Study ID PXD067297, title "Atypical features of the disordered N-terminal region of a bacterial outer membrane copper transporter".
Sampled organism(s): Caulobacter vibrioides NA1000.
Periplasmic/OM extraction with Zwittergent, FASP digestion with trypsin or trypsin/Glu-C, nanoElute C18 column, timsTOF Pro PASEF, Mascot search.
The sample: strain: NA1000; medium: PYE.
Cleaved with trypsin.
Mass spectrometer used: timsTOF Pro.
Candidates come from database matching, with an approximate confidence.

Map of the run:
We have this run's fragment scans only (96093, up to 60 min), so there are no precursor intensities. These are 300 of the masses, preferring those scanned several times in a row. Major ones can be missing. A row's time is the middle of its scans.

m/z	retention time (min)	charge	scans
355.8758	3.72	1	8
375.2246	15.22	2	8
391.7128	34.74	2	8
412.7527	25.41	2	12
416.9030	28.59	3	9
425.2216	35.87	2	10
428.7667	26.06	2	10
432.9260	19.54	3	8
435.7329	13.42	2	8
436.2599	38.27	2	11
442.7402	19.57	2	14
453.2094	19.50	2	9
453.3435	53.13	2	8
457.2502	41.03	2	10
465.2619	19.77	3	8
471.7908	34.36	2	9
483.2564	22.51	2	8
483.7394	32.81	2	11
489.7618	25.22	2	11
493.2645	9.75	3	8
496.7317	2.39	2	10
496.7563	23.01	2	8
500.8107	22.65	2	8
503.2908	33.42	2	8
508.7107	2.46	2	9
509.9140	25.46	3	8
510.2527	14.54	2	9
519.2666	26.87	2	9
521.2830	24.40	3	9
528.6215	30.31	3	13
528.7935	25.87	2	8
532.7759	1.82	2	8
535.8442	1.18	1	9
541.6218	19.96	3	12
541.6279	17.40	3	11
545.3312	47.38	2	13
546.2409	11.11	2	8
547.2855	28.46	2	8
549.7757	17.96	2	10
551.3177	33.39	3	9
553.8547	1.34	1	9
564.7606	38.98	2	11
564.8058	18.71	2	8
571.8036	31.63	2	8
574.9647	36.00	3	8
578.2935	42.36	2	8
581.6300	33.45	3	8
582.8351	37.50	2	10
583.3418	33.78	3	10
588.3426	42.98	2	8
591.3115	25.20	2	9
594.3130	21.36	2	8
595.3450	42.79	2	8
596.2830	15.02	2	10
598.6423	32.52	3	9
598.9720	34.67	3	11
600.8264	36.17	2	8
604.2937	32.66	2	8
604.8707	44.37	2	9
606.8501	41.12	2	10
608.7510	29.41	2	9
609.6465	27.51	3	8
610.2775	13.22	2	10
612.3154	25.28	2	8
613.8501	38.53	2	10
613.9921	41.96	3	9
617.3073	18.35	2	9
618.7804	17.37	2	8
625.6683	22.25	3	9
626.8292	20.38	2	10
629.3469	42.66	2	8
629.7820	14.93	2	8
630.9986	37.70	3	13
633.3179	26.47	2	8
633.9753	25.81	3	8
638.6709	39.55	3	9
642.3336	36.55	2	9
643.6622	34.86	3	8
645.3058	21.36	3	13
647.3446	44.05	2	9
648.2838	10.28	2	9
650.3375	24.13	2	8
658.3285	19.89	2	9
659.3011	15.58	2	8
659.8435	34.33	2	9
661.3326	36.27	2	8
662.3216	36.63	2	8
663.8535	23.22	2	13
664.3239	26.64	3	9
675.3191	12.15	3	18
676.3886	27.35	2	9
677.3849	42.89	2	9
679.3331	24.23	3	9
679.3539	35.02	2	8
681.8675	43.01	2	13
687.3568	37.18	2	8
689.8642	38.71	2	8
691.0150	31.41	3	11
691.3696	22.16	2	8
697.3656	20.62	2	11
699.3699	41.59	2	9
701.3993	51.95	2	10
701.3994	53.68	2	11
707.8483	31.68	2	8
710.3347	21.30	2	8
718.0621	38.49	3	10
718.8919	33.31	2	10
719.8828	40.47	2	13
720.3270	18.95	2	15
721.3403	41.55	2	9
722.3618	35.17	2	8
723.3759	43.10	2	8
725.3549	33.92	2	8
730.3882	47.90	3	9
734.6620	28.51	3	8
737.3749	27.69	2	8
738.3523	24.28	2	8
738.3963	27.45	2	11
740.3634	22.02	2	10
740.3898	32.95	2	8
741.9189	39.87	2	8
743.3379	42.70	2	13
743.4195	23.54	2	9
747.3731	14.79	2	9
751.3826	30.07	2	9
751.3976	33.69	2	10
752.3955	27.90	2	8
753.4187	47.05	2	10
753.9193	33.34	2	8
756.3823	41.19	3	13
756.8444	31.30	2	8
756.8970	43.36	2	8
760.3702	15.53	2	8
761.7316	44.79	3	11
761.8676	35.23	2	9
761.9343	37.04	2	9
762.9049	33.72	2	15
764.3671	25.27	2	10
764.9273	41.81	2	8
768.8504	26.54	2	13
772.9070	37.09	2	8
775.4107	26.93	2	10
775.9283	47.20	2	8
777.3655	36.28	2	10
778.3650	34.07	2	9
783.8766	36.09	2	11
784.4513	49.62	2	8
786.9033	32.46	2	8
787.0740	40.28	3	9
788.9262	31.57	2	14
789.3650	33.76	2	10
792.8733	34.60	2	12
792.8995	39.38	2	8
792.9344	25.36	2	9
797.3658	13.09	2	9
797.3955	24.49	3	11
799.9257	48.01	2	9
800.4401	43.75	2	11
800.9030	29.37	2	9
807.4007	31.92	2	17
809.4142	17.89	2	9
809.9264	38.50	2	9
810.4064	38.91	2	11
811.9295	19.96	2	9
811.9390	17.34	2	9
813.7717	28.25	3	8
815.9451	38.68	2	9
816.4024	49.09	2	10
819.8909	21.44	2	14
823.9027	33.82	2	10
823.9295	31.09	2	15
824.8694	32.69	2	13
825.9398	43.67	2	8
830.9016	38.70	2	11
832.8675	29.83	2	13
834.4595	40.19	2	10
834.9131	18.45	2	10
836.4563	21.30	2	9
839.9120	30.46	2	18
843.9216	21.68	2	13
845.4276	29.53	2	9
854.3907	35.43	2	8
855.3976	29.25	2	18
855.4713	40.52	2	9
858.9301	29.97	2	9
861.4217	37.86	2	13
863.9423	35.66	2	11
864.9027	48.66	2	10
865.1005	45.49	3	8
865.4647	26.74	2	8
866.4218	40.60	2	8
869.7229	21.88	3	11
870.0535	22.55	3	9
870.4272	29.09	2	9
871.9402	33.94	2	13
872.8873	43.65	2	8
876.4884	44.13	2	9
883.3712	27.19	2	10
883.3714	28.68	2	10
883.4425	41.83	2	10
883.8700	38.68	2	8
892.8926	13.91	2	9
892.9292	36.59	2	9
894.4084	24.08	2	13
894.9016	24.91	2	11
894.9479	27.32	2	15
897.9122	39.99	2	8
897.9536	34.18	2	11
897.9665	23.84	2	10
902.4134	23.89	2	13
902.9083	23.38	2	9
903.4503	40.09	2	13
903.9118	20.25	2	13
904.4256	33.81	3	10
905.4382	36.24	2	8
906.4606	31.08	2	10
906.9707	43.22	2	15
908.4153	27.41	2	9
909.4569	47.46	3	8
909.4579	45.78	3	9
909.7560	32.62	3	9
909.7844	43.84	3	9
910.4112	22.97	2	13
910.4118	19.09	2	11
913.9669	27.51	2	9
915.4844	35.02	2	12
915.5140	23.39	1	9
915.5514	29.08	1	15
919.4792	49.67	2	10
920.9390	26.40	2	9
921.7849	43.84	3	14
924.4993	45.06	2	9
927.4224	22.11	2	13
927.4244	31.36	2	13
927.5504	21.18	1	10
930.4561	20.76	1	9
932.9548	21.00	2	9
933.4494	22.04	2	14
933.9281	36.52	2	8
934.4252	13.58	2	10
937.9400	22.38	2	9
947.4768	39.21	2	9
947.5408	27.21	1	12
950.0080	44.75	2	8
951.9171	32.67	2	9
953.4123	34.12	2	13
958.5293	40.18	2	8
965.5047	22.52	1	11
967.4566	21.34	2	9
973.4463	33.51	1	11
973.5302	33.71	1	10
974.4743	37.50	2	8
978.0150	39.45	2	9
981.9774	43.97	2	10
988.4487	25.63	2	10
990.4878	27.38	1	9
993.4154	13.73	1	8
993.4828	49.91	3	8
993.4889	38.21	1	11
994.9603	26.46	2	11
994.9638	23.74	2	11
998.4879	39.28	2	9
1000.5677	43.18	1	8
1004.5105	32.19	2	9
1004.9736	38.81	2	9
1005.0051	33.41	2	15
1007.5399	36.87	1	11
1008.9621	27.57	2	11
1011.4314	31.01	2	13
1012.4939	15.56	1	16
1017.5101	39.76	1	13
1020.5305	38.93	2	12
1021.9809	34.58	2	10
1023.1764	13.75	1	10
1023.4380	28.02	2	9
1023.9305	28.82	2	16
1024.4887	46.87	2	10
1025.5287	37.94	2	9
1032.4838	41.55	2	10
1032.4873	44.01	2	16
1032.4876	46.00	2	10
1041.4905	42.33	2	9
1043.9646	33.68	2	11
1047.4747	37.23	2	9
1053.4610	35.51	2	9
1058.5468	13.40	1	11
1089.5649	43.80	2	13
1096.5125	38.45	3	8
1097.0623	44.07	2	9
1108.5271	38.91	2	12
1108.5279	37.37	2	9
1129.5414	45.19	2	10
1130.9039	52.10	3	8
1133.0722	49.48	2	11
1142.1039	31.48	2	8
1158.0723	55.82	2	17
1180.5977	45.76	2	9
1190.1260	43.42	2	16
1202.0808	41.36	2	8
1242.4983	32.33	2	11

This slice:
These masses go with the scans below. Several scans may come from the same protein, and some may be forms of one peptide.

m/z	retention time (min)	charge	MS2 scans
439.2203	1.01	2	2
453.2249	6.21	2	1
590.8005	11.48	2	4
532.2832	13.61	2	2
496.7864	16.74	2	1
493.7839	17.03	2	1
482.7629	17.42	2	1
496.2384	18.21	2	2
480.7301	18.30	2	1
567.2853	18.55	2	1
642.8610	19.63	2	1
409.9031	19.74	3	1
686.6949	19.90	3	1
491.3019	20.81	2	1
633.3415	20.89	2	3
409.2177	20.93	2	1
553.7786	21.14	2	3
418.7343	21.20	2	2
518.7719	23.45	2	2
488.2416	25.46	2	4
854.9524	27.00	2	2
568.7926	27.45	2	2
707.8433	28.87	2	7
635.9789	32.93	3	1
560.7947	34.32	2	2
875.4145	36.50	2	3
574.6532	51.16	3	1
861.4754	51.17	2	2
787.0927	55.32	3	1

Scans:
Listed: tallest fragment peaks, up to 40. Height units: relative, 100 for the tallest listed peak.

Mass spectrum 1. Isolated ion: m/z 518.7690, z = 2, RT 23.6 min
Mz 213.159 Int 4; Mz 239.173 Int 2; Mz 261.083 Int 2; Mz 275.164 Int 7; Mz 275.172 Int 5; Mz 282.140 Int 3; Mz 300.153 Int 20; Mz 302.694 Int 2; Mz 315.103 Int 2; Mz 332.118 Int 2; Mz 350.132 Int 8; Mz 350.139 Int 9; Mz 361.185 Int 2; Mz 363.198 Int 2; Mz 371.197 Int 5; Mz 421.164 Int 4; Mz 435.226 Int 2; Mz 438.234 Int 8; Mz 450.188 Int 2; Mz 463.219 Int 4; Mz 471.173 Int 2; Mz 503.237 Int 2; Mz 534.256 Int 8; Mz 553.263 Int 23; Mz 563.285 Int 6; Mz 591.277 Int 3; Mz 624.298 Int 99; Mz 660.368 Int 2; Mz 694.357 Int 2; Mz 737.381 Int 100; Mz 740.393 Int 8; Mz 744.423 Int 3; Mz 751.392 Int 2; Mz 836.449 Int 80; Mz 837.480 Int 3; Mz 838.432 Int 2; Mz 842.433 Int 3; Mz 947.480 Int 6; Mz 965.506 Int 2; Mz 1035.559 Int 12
What it could be:
1) AEVLADYAGK | 99%
From: Tryptophan--tRNA ligase (trpS, Q9AC05)
Ions assigned: y3+ 275.172, y4+ 438.234, y5+ 553.263, y6+ 624.298, y7+ 737.381, y8+ 836.449, y9+ 965.506, b3+ 300.153, y9-H2O+ 947.480, b3-H2O+ 282.140, int VL 213.159, int ADY 350.132, int LADY 463.219

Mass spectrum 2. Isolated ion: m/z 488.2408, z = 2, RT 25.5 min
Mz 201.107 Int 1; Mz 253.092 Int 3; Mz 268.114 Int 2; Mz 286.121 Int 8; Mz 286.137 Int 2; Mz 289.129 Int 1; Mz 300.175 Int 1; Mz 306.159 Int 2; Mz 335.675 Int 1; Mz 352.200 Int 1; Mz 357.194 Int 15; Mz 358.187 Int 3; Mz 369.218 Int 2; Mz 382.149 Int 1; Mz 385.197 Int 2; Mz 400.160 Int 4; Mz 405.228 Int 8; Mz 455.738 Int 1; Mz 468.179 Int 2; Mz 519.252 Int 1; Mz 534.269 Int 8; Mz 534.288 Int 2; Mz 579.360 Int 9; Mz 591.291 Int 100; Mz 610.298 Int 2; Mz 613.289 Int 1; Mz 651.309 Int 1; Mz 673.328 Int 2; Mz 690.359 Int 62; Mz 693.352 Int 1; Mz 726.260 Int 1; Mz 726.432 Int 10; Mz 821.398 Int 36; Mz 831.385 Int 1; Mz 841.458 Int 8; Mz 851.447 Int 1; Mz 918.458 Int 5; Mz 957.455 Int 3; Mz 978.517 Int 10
What it could be:
1) GPMVGEVMR | 99%
From: Poly(A) polymerase/tRNA-nucleotidyltransferase (CCNA_00413, A0A0H3C6S6)
Ions assigned: y2+ 306.159, y3+ 405.228, y4+ 534.269, y5+ 591.291, y6+ 690.359, y7+ 821.398, y8+ 918.458, b3+ 286.121, y2-NH3+ 289.129, y6-NH3+ 673.328, b3-H2O+ 268.114

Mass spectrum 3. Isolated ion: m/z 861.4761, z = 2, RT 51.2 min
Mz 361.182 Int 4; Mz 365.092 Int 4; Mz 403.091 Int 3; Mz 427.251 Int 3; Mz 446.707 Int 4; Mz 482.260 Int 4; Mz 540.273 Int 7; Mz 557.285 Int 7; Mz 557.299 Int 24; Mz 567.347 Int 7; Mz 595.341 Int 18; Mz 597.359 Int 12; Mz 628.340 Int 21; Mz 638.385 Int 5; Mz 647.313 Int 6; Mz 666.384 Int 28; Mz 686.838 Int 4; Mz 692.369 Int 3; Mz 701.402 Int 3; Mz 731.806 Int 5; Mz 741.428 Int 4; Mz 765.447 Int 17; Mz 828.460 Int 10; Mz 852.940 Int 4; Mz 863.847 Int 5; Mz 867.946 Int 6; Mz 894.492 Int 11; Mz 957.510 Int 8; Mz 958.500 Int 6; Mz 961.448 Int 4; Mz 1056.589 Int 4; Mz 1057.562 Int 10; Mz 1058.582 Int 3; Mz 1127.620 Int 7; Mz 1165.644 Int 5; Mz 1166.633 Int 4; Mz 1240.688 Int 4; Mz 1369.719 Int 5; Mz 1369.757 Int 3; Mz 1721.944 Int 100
What it could be:
1) PALAELAVESLAPVGER | 99%
From: Tryptophan--tRNA ligase (trpS, Q9AC05)
Ions assigned: y3+ 361.182, y5+ 557.299, y6+ 628.340, y7+ 741.428, y8+ 828.460, y9+ 957.510, y10+ 1056.589, y11+ 1127.620, y12+ 1240.688, y13+ 1369.719, b5+ 482.260, b6+ 595.341, b7+ 666.384, b8+ 765.447, b9+ 894.492, b12+ 1165.644, y5-NH3+ 540.273, a6+ 567.347, a7+ 638.385, parent+ 1721.944, int LAEL 427.251

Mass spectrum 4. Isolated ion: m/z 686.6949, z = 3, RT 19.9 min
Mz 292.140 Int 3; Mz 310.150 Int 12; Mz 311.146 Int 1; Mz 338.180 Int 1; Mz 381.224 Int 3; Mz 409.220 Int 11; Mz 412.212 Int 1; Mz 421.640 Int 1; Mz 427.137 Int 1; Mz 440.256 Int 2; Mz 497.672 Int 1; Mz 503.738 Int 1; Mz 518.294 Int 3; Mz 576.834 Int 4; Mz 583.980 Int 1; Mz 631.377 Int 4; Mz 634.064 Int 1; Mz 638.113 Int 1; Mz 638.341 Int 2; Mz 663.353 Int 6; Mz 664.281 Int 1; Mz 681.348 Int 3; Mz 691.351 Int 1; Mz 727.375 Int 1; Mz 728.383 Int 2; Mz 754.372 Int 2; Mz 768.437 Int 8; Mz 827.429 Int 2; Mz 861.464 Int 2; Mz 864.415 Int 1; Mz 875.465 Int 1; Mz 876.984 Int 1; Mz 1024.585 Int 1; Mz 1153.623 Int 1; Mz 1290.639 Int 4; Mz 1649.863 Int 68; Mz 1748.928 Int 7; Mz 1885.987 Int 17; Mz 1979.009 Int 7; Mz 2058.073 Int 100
What it could be:
1) ATHVPVGEDQKQHLELTR | 99%
From: Tryptophan--tRNA ligase (trpS, Q9AC05)
Ions assigned: y4+ 518.294, y5+ 631.377, y6+ 768.437, y8+ 1024.585, y9++ 576.834, y12++ 727.375, y14+ 1649.863, y15+ 1748.928, y16+ 1885.987, b3+ 310.150, b4+ 409.220, b12+ 1290.639, b3-H2O+ 292.140, a4+ 381.224, parent+ 2058.073, int THV 338.180

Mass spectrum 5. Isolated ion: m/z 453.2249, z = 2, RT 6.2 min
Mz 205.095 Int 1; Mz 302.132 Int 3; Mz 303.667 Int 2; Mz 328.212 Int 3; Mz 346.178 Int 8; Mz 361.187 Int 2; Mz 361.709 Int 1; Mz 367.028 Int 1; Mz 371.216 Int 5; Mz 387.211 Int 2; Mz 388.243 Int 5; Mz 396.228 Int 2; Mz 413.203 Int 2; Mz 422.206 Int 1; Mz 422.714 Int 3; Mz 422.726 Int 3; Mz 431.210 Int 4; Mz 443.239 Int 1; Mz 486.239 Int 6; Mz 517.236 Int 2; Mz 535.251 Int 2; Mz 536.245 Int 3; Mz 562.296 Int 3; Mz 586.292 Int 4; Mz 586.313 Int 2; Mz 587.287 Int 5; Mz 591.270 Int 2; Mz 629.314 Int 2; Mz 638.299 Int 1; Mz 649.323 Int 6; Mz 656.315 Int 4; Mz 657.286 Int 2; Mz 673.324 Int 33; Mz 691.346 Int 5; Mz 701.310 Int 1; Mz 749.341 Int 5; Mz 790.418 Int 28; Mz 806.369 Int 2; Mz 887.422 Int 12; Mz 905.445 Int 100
What it could be:
1) DVSTDGRR | 95%
From: Poly(A) polymerase/tRNA-nucleotidyltransferase (CCNA_00413, A0A0H3C6S6)
Ions assigned: y3+ 388.243, y6+ 691.346, y6++ 346.178, y7+ 790.418, b3+ 302.132, y3-NH3+ 371.216, y4-NH3+ 486.239, y5-H2O+ 586.313, y5-NH3+ 587.287, parent+ 905.445

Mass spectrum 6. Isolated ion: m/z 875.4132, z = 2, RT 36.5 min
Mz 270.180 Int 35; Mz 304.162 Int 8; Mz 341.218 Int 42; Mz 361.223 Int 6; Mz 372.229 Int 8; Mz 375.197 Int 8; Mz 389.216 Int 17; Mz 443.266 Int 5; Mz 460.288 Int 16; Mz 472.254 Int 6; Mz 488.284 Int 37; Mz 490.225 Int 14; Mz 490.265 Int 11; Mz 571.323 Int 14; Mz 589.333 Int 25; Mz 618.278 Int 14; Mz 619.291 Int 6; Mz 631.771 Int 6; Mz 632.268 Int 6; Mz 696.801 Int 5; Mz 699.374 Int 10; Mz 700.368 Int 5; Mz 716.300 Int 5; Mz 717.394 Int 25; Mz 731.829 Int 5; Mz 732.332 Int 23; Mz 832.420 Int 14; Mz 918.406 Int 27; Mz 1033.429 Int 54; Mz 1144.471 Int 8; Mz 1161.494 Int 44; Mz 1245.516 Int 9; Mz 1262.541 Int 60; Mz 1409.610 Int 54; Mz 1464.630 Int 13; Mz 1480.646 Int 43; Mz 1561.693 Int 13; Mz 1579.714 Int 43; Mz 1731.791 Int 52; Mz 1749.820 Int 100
What it could be:
1) AVVAFTQDWNQDAER | 99%
From: Poly(A) polymerase/tRNA-nucleotidyltransferase (CCNA_00413, A0A0H3C6S6)
Ions assigned: y2+ 304.162, y3+ 375.197, y4+ 490.225, y5+ 618.278, y6+ 732.332, y7+ 918.406, y8+ 1033.429, y9+ 1161.494, y10+ 1262.541, y10++ 631.771, y11+ 1409.610, y12+ 1480.646, y13+ 1579.714, b3+ 270.180, b4+ 341.218, b5+ 488.284, b6+ 589.333, b7+ 717.394, b8+ 832.420, y9-NH3+ 1144.471, y10-NH3+ 1245.516, y11-NH3++ 696.801, y12-H2O++ 731.829, y13-H2O+ 1561.693, b6-H2O+ 571.323, b7-H2O+ 699.374, b7-NH3+ 700.368, parent+ 1749.820, y10++ iso1 632.268

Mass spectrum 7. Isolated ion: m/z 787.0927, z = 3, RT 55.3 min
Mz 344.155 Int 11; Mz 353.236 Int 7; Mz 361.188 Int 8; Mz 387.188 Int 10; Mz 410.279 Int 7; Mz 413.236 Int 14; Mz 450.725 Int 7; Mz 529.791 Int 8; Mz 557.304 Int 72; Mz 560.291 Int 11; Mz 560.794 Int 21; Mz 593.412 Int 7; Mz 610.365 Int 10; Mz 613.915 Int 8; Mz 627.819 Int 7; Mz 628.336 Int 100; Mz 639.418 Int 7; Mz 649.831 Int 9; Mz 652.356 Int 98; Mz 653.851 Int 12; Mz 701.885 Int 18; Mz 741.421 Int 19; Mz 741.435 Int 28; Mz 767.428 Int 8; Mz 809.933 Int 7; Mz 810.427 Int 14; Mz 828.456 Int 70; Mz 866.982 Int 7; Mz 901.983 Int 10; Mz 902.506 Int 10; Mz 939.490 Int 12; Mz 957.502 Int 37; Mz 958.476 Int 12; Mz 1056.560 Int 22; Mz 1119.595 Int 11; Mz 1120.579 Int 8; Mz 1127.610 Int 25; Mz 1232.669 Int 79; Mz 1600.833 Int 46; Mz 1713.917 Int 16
Against scan 3, the neutral mass is about 637.32 Da heavier. The peaks in common include scan 3's y3+, y5+, y6+, y7+, y8+, y9+ and y11+. Moved by the same mass: that scan's b5+ to 1119.595 (b11+ here), b6+ to 1232.669 (b12+ here).
What it could be:
1) GFGTFKPALAELAVESLAPVGER | 90%
From: Tryptophan--tRNA ligase (trpS, Q9AC05)
Ions assigned: y3+ 361.188, y5+ 557.304, y6+ 628.336, y7+ 741.421, y8+ 828.456, y9+ 957.502, y10+ 1056.560, y11+ 1127.610, b11+ 1119.595, b11++ 560.291, b12+ 1232.669, b13++ 652.356, b14++ 701.885, b16++ 809.933, b18++ 901.983, y3-NH3+ 344.155, y9-H2O+ 939.490, b16-H2O+ 1600.833, b17-H2O+ 1713.917, int AVES 387.188, int KPAL 410.279, int ELAV 413.236

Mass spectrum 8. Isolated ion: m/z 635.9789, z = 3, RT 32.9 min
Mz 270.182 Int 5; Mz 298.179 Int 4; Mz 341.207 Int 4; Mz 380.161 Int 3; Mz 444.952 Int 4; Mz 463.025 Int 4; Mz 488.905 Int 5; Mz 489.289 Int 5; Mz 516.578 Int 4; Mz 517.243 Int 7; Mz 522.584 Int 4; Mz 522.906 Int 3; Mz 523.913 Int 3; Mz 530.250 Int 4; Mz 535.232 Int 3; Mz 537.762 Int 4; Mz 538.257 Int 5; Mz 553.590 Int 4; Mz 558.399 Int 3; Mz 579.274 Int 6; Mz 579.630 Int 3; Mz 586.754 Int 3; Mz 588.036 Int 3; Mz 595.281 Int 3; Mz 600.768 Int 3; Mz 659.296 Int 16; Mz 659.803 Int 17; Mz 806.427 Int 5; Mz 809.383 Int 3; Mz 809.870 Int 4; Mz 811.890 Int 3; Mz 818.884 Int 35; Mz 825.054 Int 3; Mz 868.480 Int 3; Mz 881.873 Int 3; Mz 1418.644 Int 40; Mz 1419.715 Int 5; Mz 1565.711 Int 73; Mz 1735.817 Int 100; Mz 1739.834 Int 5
Relative to scan 6, this peptide measures about 156.10 Da heavier. The peaks in common include that scan's b3+. Shifted by that mass: scan 6's y10+ to 1418.644 (y11+ here), y11+ to 1565.711 (y12+ here), y13+ to 1735.817 (y14+ here).
What it could be:
1) AVVAFTQDWNQDAERR | 90%
From: Poly(A) polymerase/tRNA-nucleotidyltransferase (CCNA_00413, A0A0H3C6S6)
Ions assigned: y8++ 537.762, y9++ 595.281, y10++ 659.296, y11+ 1418.644, y12+ 1565.711, y13++ 818.884, y14+ 1735.817, y14+++ 579.274, b3+ 270.182, y9-NH3++ 586.754, y13-H2O++ 809.870, y10++ iso1 659.803

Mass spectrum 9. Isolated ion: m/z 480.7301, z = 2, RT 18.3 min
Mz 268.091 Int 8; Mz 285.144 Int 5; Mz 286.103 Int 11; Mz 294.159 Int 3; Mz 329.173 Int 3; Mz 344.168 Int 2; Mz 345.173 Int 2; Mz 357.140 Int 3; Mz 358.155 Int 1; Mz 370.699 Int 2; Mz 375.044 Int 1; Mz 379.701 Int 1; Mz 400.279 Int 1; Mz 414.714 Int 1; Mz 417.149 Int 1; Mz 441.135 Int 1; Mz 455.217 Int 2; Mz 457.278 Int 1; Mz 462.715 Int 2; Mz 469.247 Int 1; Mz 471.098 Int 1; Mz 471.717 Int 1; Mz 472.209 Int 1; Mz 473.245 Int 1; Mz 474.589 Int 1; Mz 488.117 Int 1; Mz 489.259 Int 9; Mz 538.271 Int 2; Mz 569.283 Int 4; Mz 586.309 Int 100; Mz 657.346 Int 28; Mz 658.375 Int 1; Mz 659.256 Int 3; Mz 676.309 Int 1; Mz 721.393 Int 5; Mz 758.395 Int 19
What it could be:
1) DSTAPQWR | 99%
From: Poly(A) polymerase/tRNA-nucleotidyltransferase (CCNA_00413, A0A0H3C6S6)
Ions assigned: y3+ 489.259, y4+ 586.309, y5+ 657.346, y5++ 329.173, y6+ 758.395, y6++ 379.701, b5+ 472.209, y2-NH3+ 344.168, y4-NH3+ 569.283, y4-NH3++ 285.144, y6-H2O++ 370.699, b3-H2O+ 286.103, b4-H2O+ 357.140

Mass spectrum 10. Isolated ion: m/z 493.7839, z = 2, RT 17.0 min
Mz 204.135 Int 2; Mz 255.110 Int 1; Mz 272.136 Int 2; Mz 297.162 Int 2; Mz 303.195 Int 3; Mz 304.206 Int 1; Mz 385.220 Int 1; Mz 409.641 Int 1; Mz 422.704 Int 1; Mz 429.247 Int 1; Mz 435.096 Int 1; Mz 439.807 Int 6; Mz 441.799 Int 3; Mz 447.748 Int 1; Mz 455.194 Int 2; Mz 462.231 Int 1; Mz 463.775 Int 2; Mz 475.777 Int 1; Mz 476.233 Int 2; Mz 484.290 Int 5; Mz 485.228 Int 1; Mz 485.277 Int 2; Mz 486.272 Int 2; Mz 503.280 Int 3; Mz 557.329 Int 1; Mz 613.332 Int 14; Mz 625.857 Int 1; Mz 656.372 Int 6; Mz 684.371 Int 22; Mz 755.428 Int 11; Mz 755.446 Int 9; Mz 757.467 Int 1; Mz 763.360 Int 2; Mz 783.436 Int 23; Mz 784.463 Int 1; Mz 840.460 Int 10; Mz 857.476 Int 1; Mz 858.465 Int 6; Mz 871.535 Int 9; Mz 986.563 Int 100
What it could be:
1) DRLVEAVGK | 99%
From: Poly(A) polymerase/tRNA-nucleotidyltransferase (CCNA_00413, A0A0H3C6S6)
Ions assigned: y2+ 204.135, y5+ 503.280, y8+ 871.535, b2+ 272.136, b3+ 385.220, b4+ 484.290, b5+ 613.332, b6+ 684.371, b7+ 783.436, b8+ 840.460, b2-NH3+ 255.110, a6+ 656.372, a7+ 755.446, parent-NH3++ 485.277, parent+ 986.563

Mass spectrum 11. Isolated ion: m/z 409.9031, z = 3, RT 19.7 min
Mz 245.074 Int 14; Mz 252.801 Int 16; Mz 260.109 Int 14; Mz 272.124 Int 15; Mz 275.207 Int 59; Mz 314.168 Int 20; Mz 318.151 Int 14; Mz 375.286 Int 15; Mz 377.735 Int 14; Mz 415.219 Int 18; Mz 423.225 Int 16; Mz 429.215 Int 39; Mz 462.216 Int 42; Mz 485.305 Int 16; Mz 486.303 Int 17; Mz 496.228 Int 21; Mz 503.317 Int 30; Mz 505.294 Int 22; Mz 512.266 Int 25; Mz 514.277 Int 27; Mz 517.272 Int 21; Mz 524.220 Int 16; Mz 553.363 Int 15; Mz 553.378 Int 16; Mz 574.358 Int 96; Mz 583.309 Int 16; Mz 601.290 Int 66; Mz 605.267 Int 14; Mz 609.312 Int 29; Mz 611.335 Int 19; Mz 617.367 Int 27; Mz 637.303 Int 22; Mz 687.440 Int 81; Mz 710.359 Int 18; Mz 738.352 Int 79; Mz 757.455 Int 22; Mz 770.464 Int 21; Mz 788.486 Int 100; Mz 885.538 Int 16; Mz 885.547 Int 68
What it could be:
1) EAAAPTLAEVKK | 99%
From: Tryptophan--tRNA ligase (trpS, Q9AC05)
Ions assigned: y2+ 275.207, y4+ 503.317, y5+ 574.358, y6+ 687.440, y7+ 788.486, y8+ 885.538, b3+ 272.124, y4-H2O+ 485.305, int LAE 314.168, int TLAE 415.219, int PTLAEV 611.335

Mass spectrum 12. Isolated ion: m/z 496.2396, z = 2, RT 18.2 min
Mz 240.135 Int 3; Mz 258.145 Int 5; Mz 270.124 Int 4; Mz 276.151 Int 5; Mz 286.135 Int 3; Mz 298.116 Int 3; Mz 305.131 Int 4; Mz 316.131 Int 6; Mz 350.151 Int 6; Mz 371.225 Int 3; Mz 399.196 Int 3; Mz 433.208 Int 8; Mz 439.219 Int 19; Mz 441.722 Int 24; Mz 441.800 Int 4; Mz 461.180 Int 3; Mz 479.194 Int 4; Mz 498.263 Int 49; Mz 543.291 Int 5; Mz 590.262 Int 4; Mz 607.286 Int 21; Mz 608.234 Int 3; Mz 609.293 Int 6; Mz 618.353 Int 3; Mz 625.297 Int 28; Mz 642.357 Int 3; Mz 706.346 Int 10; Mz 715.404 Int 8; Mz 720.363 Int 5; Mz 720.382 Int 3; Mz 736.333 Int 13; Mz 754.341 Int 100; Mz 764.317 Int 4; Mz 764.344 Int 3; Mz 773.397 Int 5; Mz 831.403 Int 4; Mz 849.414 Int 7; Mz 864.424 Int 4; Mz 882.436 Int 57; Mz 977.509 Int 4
What it could be:
1) GPMVGEVM[+15.9949]R | 90%
From: Poly(A) polymerase/tRNA-nucleotidyltransferase (CCNA_00413, A0A0H3C6S6)
Ions assigned: y5+ 607.286, y6+ 706.346, y2-NH3+ 305.131, y5-CH4SO+ 543.291, y5-NH3+ 590.262, y6-CH4SO+ 642.357, y7-CH4SO+ 773.397

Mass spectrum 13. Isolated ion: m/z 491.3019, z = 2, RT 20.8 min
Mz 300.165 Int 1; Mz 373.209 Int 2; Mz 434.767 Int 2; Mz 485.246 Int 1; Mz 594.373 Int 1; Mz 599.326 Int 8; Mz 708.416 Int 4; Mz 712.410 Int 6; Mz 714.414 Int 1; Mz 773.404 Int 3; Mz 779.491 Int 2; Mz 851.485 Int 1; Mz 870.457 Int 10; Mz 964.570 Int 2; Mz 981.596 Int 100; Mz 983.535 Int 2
What it could be:
1) LRLPNNVR | 99%
From: Poly(A) polymerase/tRNA-nucleotidyltransferase (CCNA_00413, A0A0H3C6S6)
Ions assigned: y5+ 599.326, y5++ 300.165, y6+ 712.410, b5+ 594.373, b6+ 708.416, y4-NH3+ 485.246, y7-NH3+ 851.485, parent+ 981.596

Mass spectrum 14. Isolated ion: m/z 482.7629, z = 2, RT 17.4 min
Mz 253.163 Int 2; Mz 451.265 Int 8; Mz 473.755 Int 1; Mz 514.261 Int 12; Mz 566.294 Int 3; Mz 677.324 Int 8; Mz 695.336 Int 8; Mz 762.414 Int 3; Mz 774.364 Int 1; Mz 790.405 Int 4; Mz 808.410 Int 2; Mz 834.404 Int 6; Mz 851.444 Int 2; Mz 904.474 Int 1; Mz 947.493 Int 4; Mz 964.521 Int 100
What it could be:
1) IREDYLR | 99%
From: Poly(A) polymerase/tRNA-nucleotidyltransferase (CCNA_00413, A0A0H3C6S6)
Ions assigned: y3+ 451.265, y4+ 566.294, y5+ 695.336, y6+ 851.444, b4+ 514.261, b5+ 677.324, b6+ 790.405, y6-NH3+ 834.404, b2-NH3+ 253.163, a6+ 762.414, parent-H2O++ 473.755, parent+ 964.521

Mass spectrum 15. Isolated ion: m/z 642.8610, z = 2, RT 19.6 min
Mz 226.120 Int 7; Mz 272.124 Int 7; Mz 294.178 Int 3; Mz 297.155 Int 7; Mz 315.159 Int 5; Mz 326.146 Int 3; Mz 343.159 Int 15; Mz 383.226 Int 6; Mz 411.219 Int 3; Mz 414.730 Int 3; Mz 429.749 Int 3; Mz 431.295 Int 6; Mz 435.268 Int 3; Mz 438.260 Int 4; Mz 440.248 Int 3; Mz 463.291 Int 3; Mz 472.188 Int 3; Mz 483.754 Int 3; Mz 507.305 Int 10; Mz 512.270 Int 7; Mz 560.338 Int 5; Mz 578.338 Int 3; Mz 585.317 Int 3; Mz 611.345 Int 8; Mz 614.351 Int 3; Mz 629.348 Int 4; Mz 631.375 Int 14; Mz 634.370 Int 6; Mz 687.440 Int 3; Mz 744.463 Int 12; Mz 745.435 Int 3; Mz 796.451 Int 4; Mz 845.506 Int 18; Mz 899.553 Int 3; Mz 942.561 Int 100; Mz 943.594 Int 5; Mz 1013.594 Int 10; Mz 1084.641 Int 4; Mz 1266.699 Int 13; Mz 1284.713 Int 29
Relative to scan 11, the neutral mass is about 57.02 Da heavier. Shared peaks include scan 11's b3+. Moved by the same mass: scan 11's y4+ to 560.338, y5+ to 631.375, y6+ to 744.463, y7+ to 845.506, y8+ to 942.561.
What it could be:
1) EAAAPTLAEVK[+57.0215]K | 65%
2) EAAAPTLAEVKK[+57.0215] | 5%
Same sequence; the site is what is uncertain.
From: Tryptophan--tRNA ligase (trpS, Q9AC05), if the peptide is right
Ions assigned, assuming the first: y3+ 431.295, y4+ 560.338, y5+ 631.375, y6+ 744.463, y7+ 845.506, y8+ 942.561, y9+ 1013.594, y9++ 507.305, y10+ 1084.641, y11++ 578.338, b3+ 272.124, b4+ 343.159, y5-NH3+ 614.351, parent+ 1284.713, int APTL 383.226, int PTLAE 512.270

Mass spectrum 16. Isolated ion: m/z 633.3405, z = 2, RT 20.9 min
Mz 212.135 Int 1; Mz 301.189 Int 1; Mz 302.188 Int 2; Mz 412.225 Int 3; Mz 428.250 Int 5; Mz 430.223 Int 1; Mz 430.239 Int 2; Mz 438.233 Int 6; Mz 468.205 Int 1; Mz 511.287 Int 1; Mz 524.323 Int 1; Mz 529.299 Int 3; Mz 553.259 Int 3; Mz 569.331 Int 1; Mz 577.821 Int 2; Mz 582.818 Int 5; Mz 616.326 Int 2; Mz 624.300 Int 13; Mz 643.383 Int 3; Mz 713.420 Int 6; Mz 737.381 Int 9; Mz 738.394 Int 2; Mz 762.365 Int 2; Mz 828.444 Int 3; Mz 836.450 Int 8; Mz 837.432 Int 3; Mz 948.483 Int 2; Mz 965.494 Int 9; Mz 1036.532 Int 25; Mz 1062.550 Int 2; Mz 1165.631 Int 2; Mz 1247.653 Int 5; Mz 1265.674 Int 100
Compared with scan 1, this peptide measures about 229.14 Da heavier. Recurring here: that scan's y4+, y5+, y6+, y7+, y8+ and y9+. Moved by the same mass: scan 1's b3+ to 529.299 (b5+ here).
What it could be:
1) TKAEVLADYAGK | 99%
From: Tryptophan--tRNA ligase (trpS, Q9AC05)
Ions assigned: y4+ 438.233, y5+ 553.259, y6+ 624.300, y7+ 737.381, y8+ 836.450, y9+ 965.494, y10+ 1036.532, y11++ 582.818, b3+ 301.189, b4+ 430.223, b5+ 529.299, b7+ 713.420, b8+ 828.444, b10+ 1062.550, b4-H2O+ 412.225, b5-H2O+ 511.287, parent+ 1265.674, int KAEV 428.250

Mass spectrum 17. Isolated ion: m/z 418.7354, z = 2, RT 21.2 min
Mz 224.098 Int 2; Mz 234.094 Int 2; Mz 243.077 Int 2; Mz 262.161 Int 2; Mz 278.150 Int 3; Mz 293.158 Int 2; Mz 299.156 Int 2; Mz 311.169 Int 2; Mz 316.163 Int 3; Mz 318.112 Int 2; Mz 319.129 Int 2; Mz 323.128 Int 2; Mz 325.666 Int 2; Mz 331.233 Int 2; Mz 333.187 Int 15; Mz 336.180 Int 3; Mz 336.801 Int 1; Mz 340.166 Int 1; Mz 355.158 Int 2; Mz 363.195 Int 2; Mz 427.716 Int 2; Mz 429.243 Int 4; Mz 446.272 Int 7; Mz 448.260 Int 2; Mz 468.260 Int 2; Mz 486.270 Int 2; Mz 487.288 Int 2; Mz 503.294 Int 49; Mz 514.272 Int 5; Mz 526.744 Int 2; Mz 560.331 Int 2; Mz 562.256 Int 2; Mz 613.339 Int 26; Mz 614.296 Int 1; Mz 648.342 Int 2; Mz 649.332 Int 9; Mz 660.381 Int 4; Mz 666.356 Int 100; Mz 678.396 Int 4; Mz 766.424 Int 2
What it could be:
1) AVYGLGTR | 99%
From: Poly(A) polymerase/tRNA-nucleotidyltransferase (CCNA_00413, A0A0H3C6S6)
Ions assigned: y3+ 333.187, y4+ 446.272, y5+ 503.294, y6+ 666.356, y4-NH3+ 429.243, y6-H2O+ 648.342, y6-NH3+ 649.332, b3-H2O+ 316.163, b5-H2O+ 486.270

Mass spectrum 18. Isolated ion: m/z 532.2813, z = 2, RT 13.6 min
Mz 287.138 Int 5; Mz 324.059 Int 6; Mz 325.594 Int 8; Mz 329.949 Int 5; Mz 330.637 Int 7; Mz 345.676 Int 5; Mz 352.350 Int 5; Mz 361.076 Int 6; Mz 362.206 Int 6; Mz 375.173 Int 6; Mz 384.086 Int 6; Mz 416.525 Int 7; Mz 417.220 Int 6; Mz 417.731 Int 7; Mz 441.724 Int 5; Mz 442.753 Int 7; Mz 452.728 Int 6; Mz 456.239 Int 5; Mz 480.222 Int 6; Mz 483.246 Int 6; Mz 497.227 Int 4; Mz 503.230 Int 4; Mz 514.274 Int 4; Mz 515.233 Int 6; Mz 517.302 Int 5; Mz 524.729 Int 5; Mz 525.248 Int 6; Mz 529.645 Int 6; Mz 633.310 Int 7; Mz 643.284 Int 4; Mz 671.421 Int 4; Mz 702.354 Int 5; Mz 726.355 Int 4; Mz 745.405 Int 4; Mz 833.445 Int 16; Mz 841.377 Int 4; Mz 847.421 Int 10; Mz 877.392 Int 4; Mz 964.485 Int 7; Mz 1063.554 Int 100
What it could be:
1) VMSLRDGSAK | 90%
From: Tryptophan--tRNA ligase (trpS, Q9AC05)
Ions assigned: y4+ 362.206, y8+ 833.445, y8++ 417.220, y9+ 964.485, b6+ 702.354, parent+ 1063.554

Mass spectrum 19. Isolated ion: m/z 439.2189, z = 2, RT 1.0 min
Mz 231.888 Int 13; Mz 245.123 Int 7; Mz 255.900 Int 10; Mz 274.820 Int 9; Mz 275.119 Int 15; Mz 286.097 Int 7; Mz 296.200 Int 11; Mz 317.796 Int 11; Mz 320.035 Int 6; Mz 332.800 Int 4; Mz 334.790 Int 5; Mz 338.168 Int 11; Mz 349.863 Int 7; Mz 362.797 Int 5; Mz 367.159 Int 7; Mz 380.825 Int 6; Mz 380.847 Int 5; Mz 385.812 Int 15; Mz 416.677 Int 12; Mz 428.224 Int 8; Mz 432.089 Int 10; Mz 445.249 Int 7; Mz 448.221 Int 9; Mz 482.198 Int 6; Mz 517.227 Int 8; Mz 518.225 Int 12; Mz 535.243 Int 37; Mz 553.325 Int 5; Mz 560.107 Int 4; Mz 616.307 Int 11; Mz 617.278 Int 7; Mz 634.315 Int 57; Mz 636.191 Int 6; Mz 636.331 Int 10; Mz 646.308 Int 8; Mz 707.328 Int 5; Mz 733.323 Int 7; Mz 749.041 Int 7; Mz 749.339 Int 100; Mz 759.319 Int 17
What it could be:
1) KDVSTDGR | 90%
From: Poly(A) polymerase/tRNA-nucleotidyltransferase (CCNA_00413, A0A0H3C6S6)
Ions assigned: y4+ 448.221, y5+ 535.243, y6+ 634.315, y7+ 749.339, b6+ 646.308, y5-H2O+ 517.227, y5-NH3+ 518.225, y6-H2O+ 616.307, y6-NH3+ 617.278

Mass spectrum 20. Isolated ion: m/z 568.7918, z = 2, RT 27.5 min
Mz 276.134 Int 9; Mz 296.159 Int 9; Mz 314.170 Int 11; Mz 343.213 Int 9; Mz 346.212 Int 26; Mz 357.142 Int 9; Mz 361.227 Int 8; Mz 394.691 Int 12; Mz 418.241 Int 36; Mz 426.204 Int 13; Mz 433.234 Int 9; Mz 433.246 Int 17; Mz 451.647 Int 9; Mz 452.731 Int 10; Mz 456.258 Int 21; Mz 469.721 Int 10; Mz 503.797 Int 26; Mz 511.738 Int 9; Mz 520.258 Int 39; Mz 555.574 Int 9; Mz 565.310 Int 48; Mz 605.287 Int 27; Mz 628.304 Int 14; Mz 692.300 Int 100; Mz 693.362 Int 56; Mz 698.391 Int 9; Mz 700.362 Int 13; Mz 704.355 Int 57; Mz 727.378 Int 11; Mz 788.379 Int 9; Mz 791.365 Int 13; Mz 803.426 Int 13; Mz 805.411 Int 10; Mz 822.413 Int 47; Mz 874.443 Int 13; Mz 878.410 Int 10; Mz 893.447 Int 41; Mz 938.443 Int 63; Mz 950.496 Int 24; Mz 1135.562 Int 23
What it could be:
1) VVFVGDPM[+15.9949]TR | 90%
From: Poly(A) polymerase/tRNA-nucleotidyltransferase (CCNA_00413, A0A0H3C6S6)
Ions assigned: y4+ 520.258, y6+ 692.300, y7+ 791.365, y8+ 938.443, y8++ 469.721, b3+ 346.212, y4-CH4SO+ 456.258, y6-CH4SO+ 628.304, y8-CH4SO+ 874.443
Another precursor seems to contribute: SVFVVGDGASAK/2 at m/z 568.80, with b4+ 433.246, y7+ 605.287, b7+ 704.355, y9+ 803.426, y10+ 950.496

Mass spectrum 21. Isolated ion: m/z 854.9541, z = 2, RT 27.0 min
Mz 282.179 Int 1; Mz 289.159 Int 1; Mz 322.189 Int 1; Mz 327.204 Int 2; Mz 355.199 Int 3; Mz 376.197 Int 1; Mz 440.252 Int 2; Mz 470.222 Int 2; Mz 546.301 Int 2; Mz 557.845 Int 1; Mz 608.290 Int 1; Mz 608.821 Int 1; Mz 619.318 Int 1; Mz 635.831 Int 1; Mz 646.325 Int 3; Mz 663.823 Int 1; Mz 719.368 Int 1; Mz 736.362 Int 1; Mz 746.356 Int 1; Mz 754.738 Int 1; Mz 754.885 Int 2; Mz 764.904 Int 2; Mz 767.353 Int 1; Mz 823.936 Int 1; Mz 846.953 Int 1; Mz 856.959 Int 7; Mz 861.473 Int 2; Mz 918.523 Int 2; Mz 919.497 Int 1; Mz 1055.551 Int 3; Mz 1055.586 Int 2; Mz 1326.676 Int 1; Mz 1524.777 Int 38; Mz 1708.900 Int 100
What it could be:
1) AIPTGVDHGTITAVSGGR | 99%
From: Poly(A) polymerase/tRNA-nucleotidyltransferase (CCNA_00413, A0A0H3C6S6)
Ions assigned: y3+ 289.159, y4+ 376.197, y6+ 546.301, y9+ 861.473, y11+ 1055.551, y14+ 1326.676, y16+ 1524.777, b3+ 282.179, b5+ 440.252, b13-H2O++ 608.821, parent+ 1708.900, int PTGV 355.199, int PTGVD 470.222

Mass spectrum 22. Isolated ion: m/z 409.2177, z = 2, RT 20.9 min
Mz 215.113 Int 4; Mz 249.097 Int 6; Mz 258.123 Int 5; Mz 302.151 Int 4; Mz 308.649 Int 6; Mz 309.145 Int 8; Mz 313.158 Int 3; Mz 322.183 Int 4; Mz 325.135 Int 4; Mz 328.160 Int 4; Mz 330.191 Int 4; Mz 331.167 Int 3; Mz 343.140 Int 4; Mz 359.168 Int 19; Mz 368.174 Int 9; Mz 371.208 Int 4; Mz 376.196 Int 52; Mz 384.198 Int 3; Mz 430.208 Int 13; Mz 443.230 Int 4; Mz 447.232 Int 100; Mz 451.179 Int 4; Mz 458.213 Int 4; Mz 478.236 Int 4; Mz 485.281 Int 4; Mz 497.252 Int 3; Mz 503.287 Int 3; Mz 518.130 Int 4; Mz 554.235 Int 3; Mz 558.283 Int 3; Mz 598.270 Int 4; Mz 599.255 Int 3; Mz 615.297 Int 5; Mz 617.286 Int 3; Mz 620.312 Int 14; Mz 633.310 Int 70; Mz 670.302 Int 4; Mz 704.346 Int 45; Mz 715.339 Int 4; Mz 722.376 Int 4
What it could be:
1) LAWAGSGR | 99%
From: Poly(A) polymerase/tRNA-nucleotidyltransferase (CCNA_00413, A0A0H3C6S6)
Ions assigned: y4+ 376.196, y5+ 447.232, y6+ 633.310, y7+ 704.346, b3+ 371.208, y2-NH3+ 215.113, y3-NH3+ 302.151, y4-NH3+ 359.168, y5-NH3+ 430.208, y6-H2O+ 615.297, y6-NH3++ 308.649, int AW 258.123

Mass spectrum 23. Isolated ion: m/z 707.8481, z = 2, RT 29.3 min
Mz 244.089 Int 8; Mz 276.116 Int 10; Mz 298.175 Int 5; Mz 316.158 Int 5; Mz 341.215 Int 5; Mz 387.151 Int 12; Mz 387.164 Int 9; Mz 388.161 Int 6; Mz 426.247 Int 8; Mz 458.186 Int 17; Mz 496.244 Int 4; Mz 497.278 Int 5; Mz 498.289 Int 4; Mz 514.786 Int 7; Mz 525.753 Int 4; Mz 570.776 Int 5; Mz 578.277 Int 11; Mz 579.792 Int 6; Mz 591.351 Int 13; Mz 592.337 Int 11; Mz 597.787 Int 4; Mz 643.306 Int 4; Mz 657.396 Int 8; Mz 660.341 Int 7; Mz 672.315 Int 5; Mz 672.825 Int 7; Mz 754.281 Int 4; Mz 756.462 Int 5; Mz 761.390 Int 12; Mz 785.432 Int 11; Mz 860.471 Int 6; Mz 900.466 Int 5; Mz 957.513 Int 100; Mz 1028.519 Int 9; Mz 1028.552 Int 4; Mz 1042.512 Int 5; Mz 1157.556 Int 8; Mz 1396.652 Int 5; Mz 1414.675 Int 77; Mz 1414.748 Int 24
What it could be:
1) [+42.0106]-TDQAPVTYAGPPR | 99%
From: Tryptophan--tRNA ligase (trpS, Q9AC05)
Ions assigned: y4+ 426.247, y5+ 497.278, y6+ 660.341, y7+ 761.390, y8+ 860.471, y9+ 957.513, y10+ 1028.552, y10++ 514.786, b3+ 387.151, b4+ 458.186, int PVT 298.175
Another precursor seems to contribute: AWEQDGHPFSIK/2 at m/z 707.84, with b3+ 387.164, y5+ 591.351, y7+ 785.432, y9+ 1028.519, y10+ 1157.556

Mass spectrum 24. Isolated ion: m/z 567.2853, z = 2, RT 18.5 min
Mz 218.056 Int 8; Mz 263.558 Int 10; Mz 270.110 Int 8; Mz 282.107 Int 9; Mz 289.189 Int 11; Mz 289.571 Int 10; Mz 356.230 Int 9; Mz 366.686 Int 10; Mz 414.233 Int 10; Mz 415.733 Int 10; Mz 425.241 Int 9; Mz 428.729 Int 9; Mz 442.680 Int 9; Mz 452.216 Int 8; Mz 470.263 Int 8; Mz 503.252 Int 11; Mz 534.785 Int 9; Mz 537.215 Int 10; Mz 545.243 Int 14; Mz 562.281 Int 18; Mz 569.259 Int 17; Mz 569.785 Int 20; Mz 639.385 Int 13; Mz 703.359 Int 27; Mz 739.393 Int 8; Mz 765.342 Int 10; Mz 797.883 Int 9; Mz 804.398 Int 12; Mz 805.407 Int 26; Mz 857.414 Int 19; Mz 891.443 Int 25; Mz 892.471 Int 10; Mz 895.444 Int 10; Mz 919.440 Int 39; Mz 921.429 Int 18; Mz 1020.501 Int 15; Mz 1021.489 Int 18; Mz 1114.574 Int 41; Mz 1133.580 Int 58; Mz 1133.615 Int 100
What it could be:
1) LTDTADDIAAK | 99%
From: Tryptophan--tRNA ligase (trpS, Q9AC05)
Ions assigned: y3+ 289.189, y7+ 703.359, y8+ 804.398, y9+ 919.440, y10+ 1020.501, parent+ 1133.580

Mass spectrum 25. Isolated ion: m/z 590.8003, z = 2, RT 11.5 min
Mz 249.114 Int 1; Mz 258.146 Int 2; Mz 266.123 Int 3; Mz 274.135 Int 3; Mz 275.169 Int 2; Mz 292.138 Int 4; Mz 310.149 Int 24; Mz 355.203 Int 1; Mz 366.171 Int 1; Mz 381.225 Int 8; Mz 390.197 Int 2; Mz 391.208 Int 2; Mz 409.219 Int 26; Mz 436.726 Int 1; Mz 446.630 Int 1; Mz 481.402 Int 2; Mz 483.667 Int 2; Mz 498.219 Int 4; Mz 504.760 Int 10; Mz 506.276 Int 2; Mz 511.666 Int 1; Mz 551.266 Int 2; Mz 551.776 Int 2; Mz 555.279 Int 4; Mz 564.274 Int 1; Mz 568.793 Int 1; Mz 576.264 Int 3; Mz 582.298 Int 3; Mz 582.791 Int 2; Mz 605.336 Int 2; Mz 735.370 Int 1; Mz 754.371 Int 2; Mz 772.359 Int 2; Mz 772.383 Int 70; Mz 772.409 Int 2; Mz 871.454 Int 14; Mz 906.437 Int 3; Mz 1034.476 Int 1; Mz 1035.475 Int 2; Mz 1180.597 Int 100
Relative to scan 4, this peptide measures about 877.48 Da lighter. Shared peaks include that scan's b3+ and b4+. Moved by the same mass: that scan's y14+ to 772.383 (y7+ here), y15+ to 871.454 (y8+ here).
What it could be:
1) ATHVPVGEDQK | 99%
From: Tryptophan--tRNA ligase (trpS, Q9AC05)
Ions assigned: y2+ 275.169, y3+ 390.197, y5+ 576.264, y7+ 772.383, y8+ 871.454, y9++ 504.760, y10++ 555.279, b3+ 310.149, b4+ 409.219, b5+ 506.276, b6+ 605.336, b9+ 906.437, b10+ 1034.476, y2-NH3+ 258.146, y7-H2O+ 754.371, b3-H2O+ 292.138, b4-H2O+ 391.208, a4+ 381.225, parent-NH3++ 582.298, parent+ 1180.597, int PVGED 498.219, b10+ iso1 1035.475

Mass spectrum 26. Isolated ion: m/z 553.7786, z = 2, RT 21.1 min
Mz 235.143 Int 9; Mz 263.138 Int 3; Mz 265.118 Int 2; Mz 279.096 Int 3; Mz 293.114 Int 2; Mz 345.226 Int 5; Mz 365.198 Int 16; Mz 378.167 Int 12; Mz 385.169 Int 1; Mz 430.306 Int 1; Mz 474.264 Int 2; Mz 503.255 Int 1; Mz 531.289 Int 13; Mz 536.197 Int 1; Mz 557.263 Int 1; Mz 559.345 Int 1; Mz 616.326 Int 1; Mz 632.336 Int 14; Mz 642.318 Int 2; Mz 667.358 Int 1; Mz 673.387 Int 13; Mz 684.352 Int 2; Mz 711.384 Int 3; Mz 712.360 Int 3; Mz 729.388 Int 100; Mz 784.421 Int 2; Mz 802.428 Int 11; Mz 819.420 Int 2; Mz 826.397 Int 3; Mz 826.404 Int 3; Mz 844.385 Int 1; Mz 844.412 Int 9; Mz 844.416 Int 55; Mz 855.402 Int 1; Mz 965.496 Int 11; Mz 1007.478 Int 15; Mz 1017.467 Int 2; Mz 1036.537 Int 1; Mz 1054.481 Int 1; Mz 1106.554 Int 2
What it could be:
1) VYDPTGEGIR | 99%
From: Poly(A) polymerase/tRNA-nucleotidyltransferase (CCNA_00413, A0A0H3C6S6)
Ions assigned: y3+ 345.226, y4+ 474.264, y5+ 531.289, y6+ 632.336, y7+ 729.388, y7++ 365.198, y8+ 844.416, y9+ 1007.478, b2+ 263.138, b3+ 378.167, y7-H2O+ 711.384, y7-NH3+ 712.360, y8-H2O+ 826.404, a2+ 235.143, parent+ 1106.554, int YD 279.096, int PTGE 385.169

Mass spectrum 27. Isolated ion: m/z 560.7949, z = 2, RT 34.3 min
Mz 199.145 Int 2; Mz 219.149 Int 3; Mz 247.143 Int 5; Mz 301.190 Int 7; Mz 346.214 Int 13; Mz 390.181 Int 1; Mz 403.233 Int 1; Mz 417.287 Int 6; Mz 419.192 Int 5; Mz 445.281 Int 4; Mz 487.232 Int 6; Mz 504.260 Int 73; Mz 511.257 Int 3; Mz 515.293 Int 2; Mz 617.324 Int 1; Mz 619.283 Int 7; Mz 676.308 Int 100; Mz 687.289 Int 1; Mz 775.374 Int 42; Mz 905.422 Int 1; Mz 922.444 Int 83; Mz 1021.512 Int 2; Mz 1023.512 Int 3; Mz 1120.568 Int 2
Relative to scan 20, this peptide measures about 15.99 Da lighter. Shared peaks include that scan's b3+. Moved by the same mass: scan 20's y4+ to 504.260, y6+ to 676.308, y7+ to 775.374, y8+ to 922.444.
What it could be:
1) VVFVGDPMTR | 99%
From: Poly(A) polymerase/tRNA-nucleotidyltransferase (CCNA_00413, A0A0H3C6S6)
Ions assigned: y4+ 504.260, y5+ 619.283, y6+ 676.308, y7+ 775.374, y8+ 922.444, y9+ 1021.512, y9++ 511.257, b2+ 199.145, b3+ 346.214, b4+ 445.281, b6+ 617.324, y3-NH3+ 390.181, y4-NH3+ 487.232, y8-NH3+ 905.422, a4+ 417.287, int VF-CO 219.149, int VF 247.143, int VFVG 403.233, int FVGD 419.192

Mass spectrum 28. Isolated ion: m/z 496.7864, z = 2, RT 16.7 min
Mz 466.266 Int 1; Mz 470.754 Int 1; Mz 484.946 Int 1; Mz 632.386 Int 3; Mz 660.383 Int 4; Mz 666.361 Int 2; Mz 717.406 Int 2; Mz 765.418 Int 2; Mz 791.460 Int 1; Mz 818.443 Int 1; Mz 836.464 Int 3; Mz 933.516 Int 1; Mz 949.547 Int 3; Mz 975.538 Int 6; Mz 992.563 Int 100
What it could be:
1) RAVYGLGTR | 90%
From: Poly(A) polymerase/tRNA-nucleotidyltransferase (CCNA_00413, A0A0H3C6S6)
Ions assigned: y6+ 666.361, y7+ 765.418, y8+ 836.464, b6+ 660.383, b7+ 717.406, b8+ 818.443, a6+ 632.386, parent+ 992.563

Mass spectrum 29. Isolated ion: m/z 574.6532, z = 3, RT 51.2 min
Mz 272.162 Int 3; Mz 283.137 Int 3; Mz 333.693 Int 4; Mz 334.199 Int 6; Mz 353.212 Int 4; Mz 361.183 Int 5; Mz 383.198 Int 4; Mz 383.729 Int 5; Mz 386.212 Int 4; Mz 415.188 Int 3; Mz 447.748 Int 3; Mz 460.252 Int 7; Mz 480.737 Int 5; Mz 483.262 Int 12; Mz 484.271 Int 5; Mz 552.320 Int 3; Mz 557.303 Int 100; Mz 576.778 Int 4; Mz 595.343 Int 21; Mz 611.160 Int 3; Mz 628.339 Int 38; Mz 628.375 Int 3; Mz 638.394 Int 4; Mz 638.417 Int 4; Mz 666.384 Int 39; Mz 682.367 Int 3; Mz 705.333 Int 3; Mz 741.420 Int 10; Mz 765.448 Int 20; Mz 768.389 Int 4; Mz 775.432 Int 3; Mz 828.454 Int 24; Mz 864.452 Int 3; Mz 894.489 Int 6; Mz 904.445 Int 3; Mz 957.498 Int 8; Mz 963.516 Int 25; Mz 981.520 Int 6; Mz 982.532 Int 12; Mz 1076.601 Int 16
Same neutral mass as scan 3, in a different charge state and at about the same time. The peaks in common include scan 3's b8+, b9+, y3+, y5+, y6+, y7+, y8+ and y9+.
What it could be:
1) PALAELAVESLAPVGER | 99%
From: Tryptophan--tRNA ligase (trpS, Q9AC05)
Ions assigned: y3+ 361.183, y4+ 460.252, y5+ 557.303, y6+ 628.339, y7+ 741.420, y8+ 828.454, y9+ 957.498, b4+ 353.212, b6+ 595.343, b7+ 666.384, b8+ 765.448, b9+ 894.489, b10+ 981.520, b10-H2O+ 963.516, b11-H2O+ 1076.601, int SLA 272.162

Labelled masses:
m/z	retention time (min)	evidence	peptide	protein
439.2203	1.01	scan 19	KDVSTDGR	Poly(A) polymerase/tRNA-nucleotidyltransferase (A0A0H3C6S6)
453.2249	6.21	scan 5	DVSTDGRR	Poly(A) polymerase/tRNA-nucleotidyltransferase (A0A0H3C6S6)
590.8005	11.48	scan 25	ATHVPVGEDQK	trpS
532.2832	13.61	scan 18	VMSLRDGSAK	trpS
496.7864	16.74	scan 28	RAVYGLGTR	Poly(A) polymerase/tRNA-nucleotidyltransferase (A0A0H3C6S6)
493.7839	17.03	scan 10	DRLVEAVGK	Poly(A) polymerase/tRNA-nucleotidyltransferase (A0A0H3C6S6)
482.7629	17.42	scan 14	IREDYLR	Poly(A) polymerase/tRNA-nucleotidyltransferase (A0A0H3C6S6)
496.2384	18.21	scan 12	GPMVGEVM[+15.9949]R	Poly(A) polymerase/tRNA-nucleotidyltransferase (A0A0H3C6S6)
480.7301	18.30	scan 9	DSTAPQWR	Poly(A) polymerase/tRNA-nucleotidyltransferase (A0A0H3C6S6)
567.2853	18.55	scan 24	LTDTADDIAAK	trpS
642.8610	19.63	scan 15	EAAAPTLAEVK[+57.0215]K (uncertain)	trpS, if the peptide is right
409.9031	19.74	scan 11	EAAAPTLAEVKK	trpS
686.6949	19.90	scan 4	ATHVPVGEDQKQHLELTR	trpS
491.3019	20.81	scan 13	LRLPNNVR	Poly(A) polymerase/tRNA-nucleotidyltransferase (A0A0H3C6S6)
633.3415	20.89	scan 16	TKAEVLADYAGK	trpS
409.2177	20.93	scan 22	LAWAGSGR	Poly(A) polymerase/tRNA-nucleotidyltransferase (A0A0H3C6S6)
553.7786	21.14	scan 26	VYDPTGEGIR	Poly(A) polymerase/tRNA-nucleotidyltransferase (A0A0H3C6S6)
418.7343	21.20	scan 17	AVYGLGTR	Poly(A) polymerase/tRNA-nucleotidyltransferase (A0A0H3C6S6)
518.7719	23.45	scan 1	AEVLADYAGK	trpS
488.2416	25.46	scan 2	GPMVGEVMR	Poly(A) polymerase/tRNA-nucleotidyltransferase (A0A0H3C6S6)
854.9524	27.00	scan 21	AIPTGVDHGTITAVSGGR	Poly(A) polymerase/tRNA-nucleotidyltransferase (A0A0H3C6S6)
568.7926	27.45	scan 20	VVFVGDPM[+15.9949]TR	Poly(A) polymerase/tRNA-nucleotidyltransferase (A0A0H3C6S6)
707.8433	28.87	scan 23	[+42.0106]-TDQAPVTYAGPPR	trpS
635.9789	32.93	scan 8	AVVAFTQDWNQDAERR	Poly(A) polymerase/tRNA-nucleotidyltransferase (A0A0H3C6S6)
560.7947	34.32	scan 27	VVFVGDPMTR	Poly(A) polymerase/tRNA-nucleotidyltransferase (A0A0H3C6S6)
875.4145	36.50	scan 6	AVVAFTQDWNQDAER	Poly(A) polymerase/tRNA-nucleotidyltransferase (A0A0H3C6S6)
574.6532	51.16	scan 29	PALAELAVESLAPVGER	trpS
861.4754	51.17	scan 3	PALAELAVESLAPVGER	trpS
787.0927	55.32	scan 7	GFGTFKPALAELAVESLAPVGER	trpS

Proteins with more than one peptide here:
- Scans 1, 3, 4, 7, 11, 16, 18, 23, 24, 25 and 29: 10 peptides of Tryptophan--tRNA ligase (trpS, Q9AC05). These scans cover residues 2-14, 150-167, 197-206, 220-230, 268-302 and 326-337 of its 344 residues. Scan 15 may belong here too.
- Scans 2, 5, 6, 8, 9, 10, 12, 13, 14, 17, 19, 20, 21, 22, 26, 27 and 28: 15 peptides of Poly(A) polymerase/tRNA-nucleotidyltransferase (CCNA_00413, A0A0H3C6S6). These scans cover residues 74-91, 100-124, 139-148, 155-171, 287-303, 318-326, 334-349 and 378-386 of its 417 residues.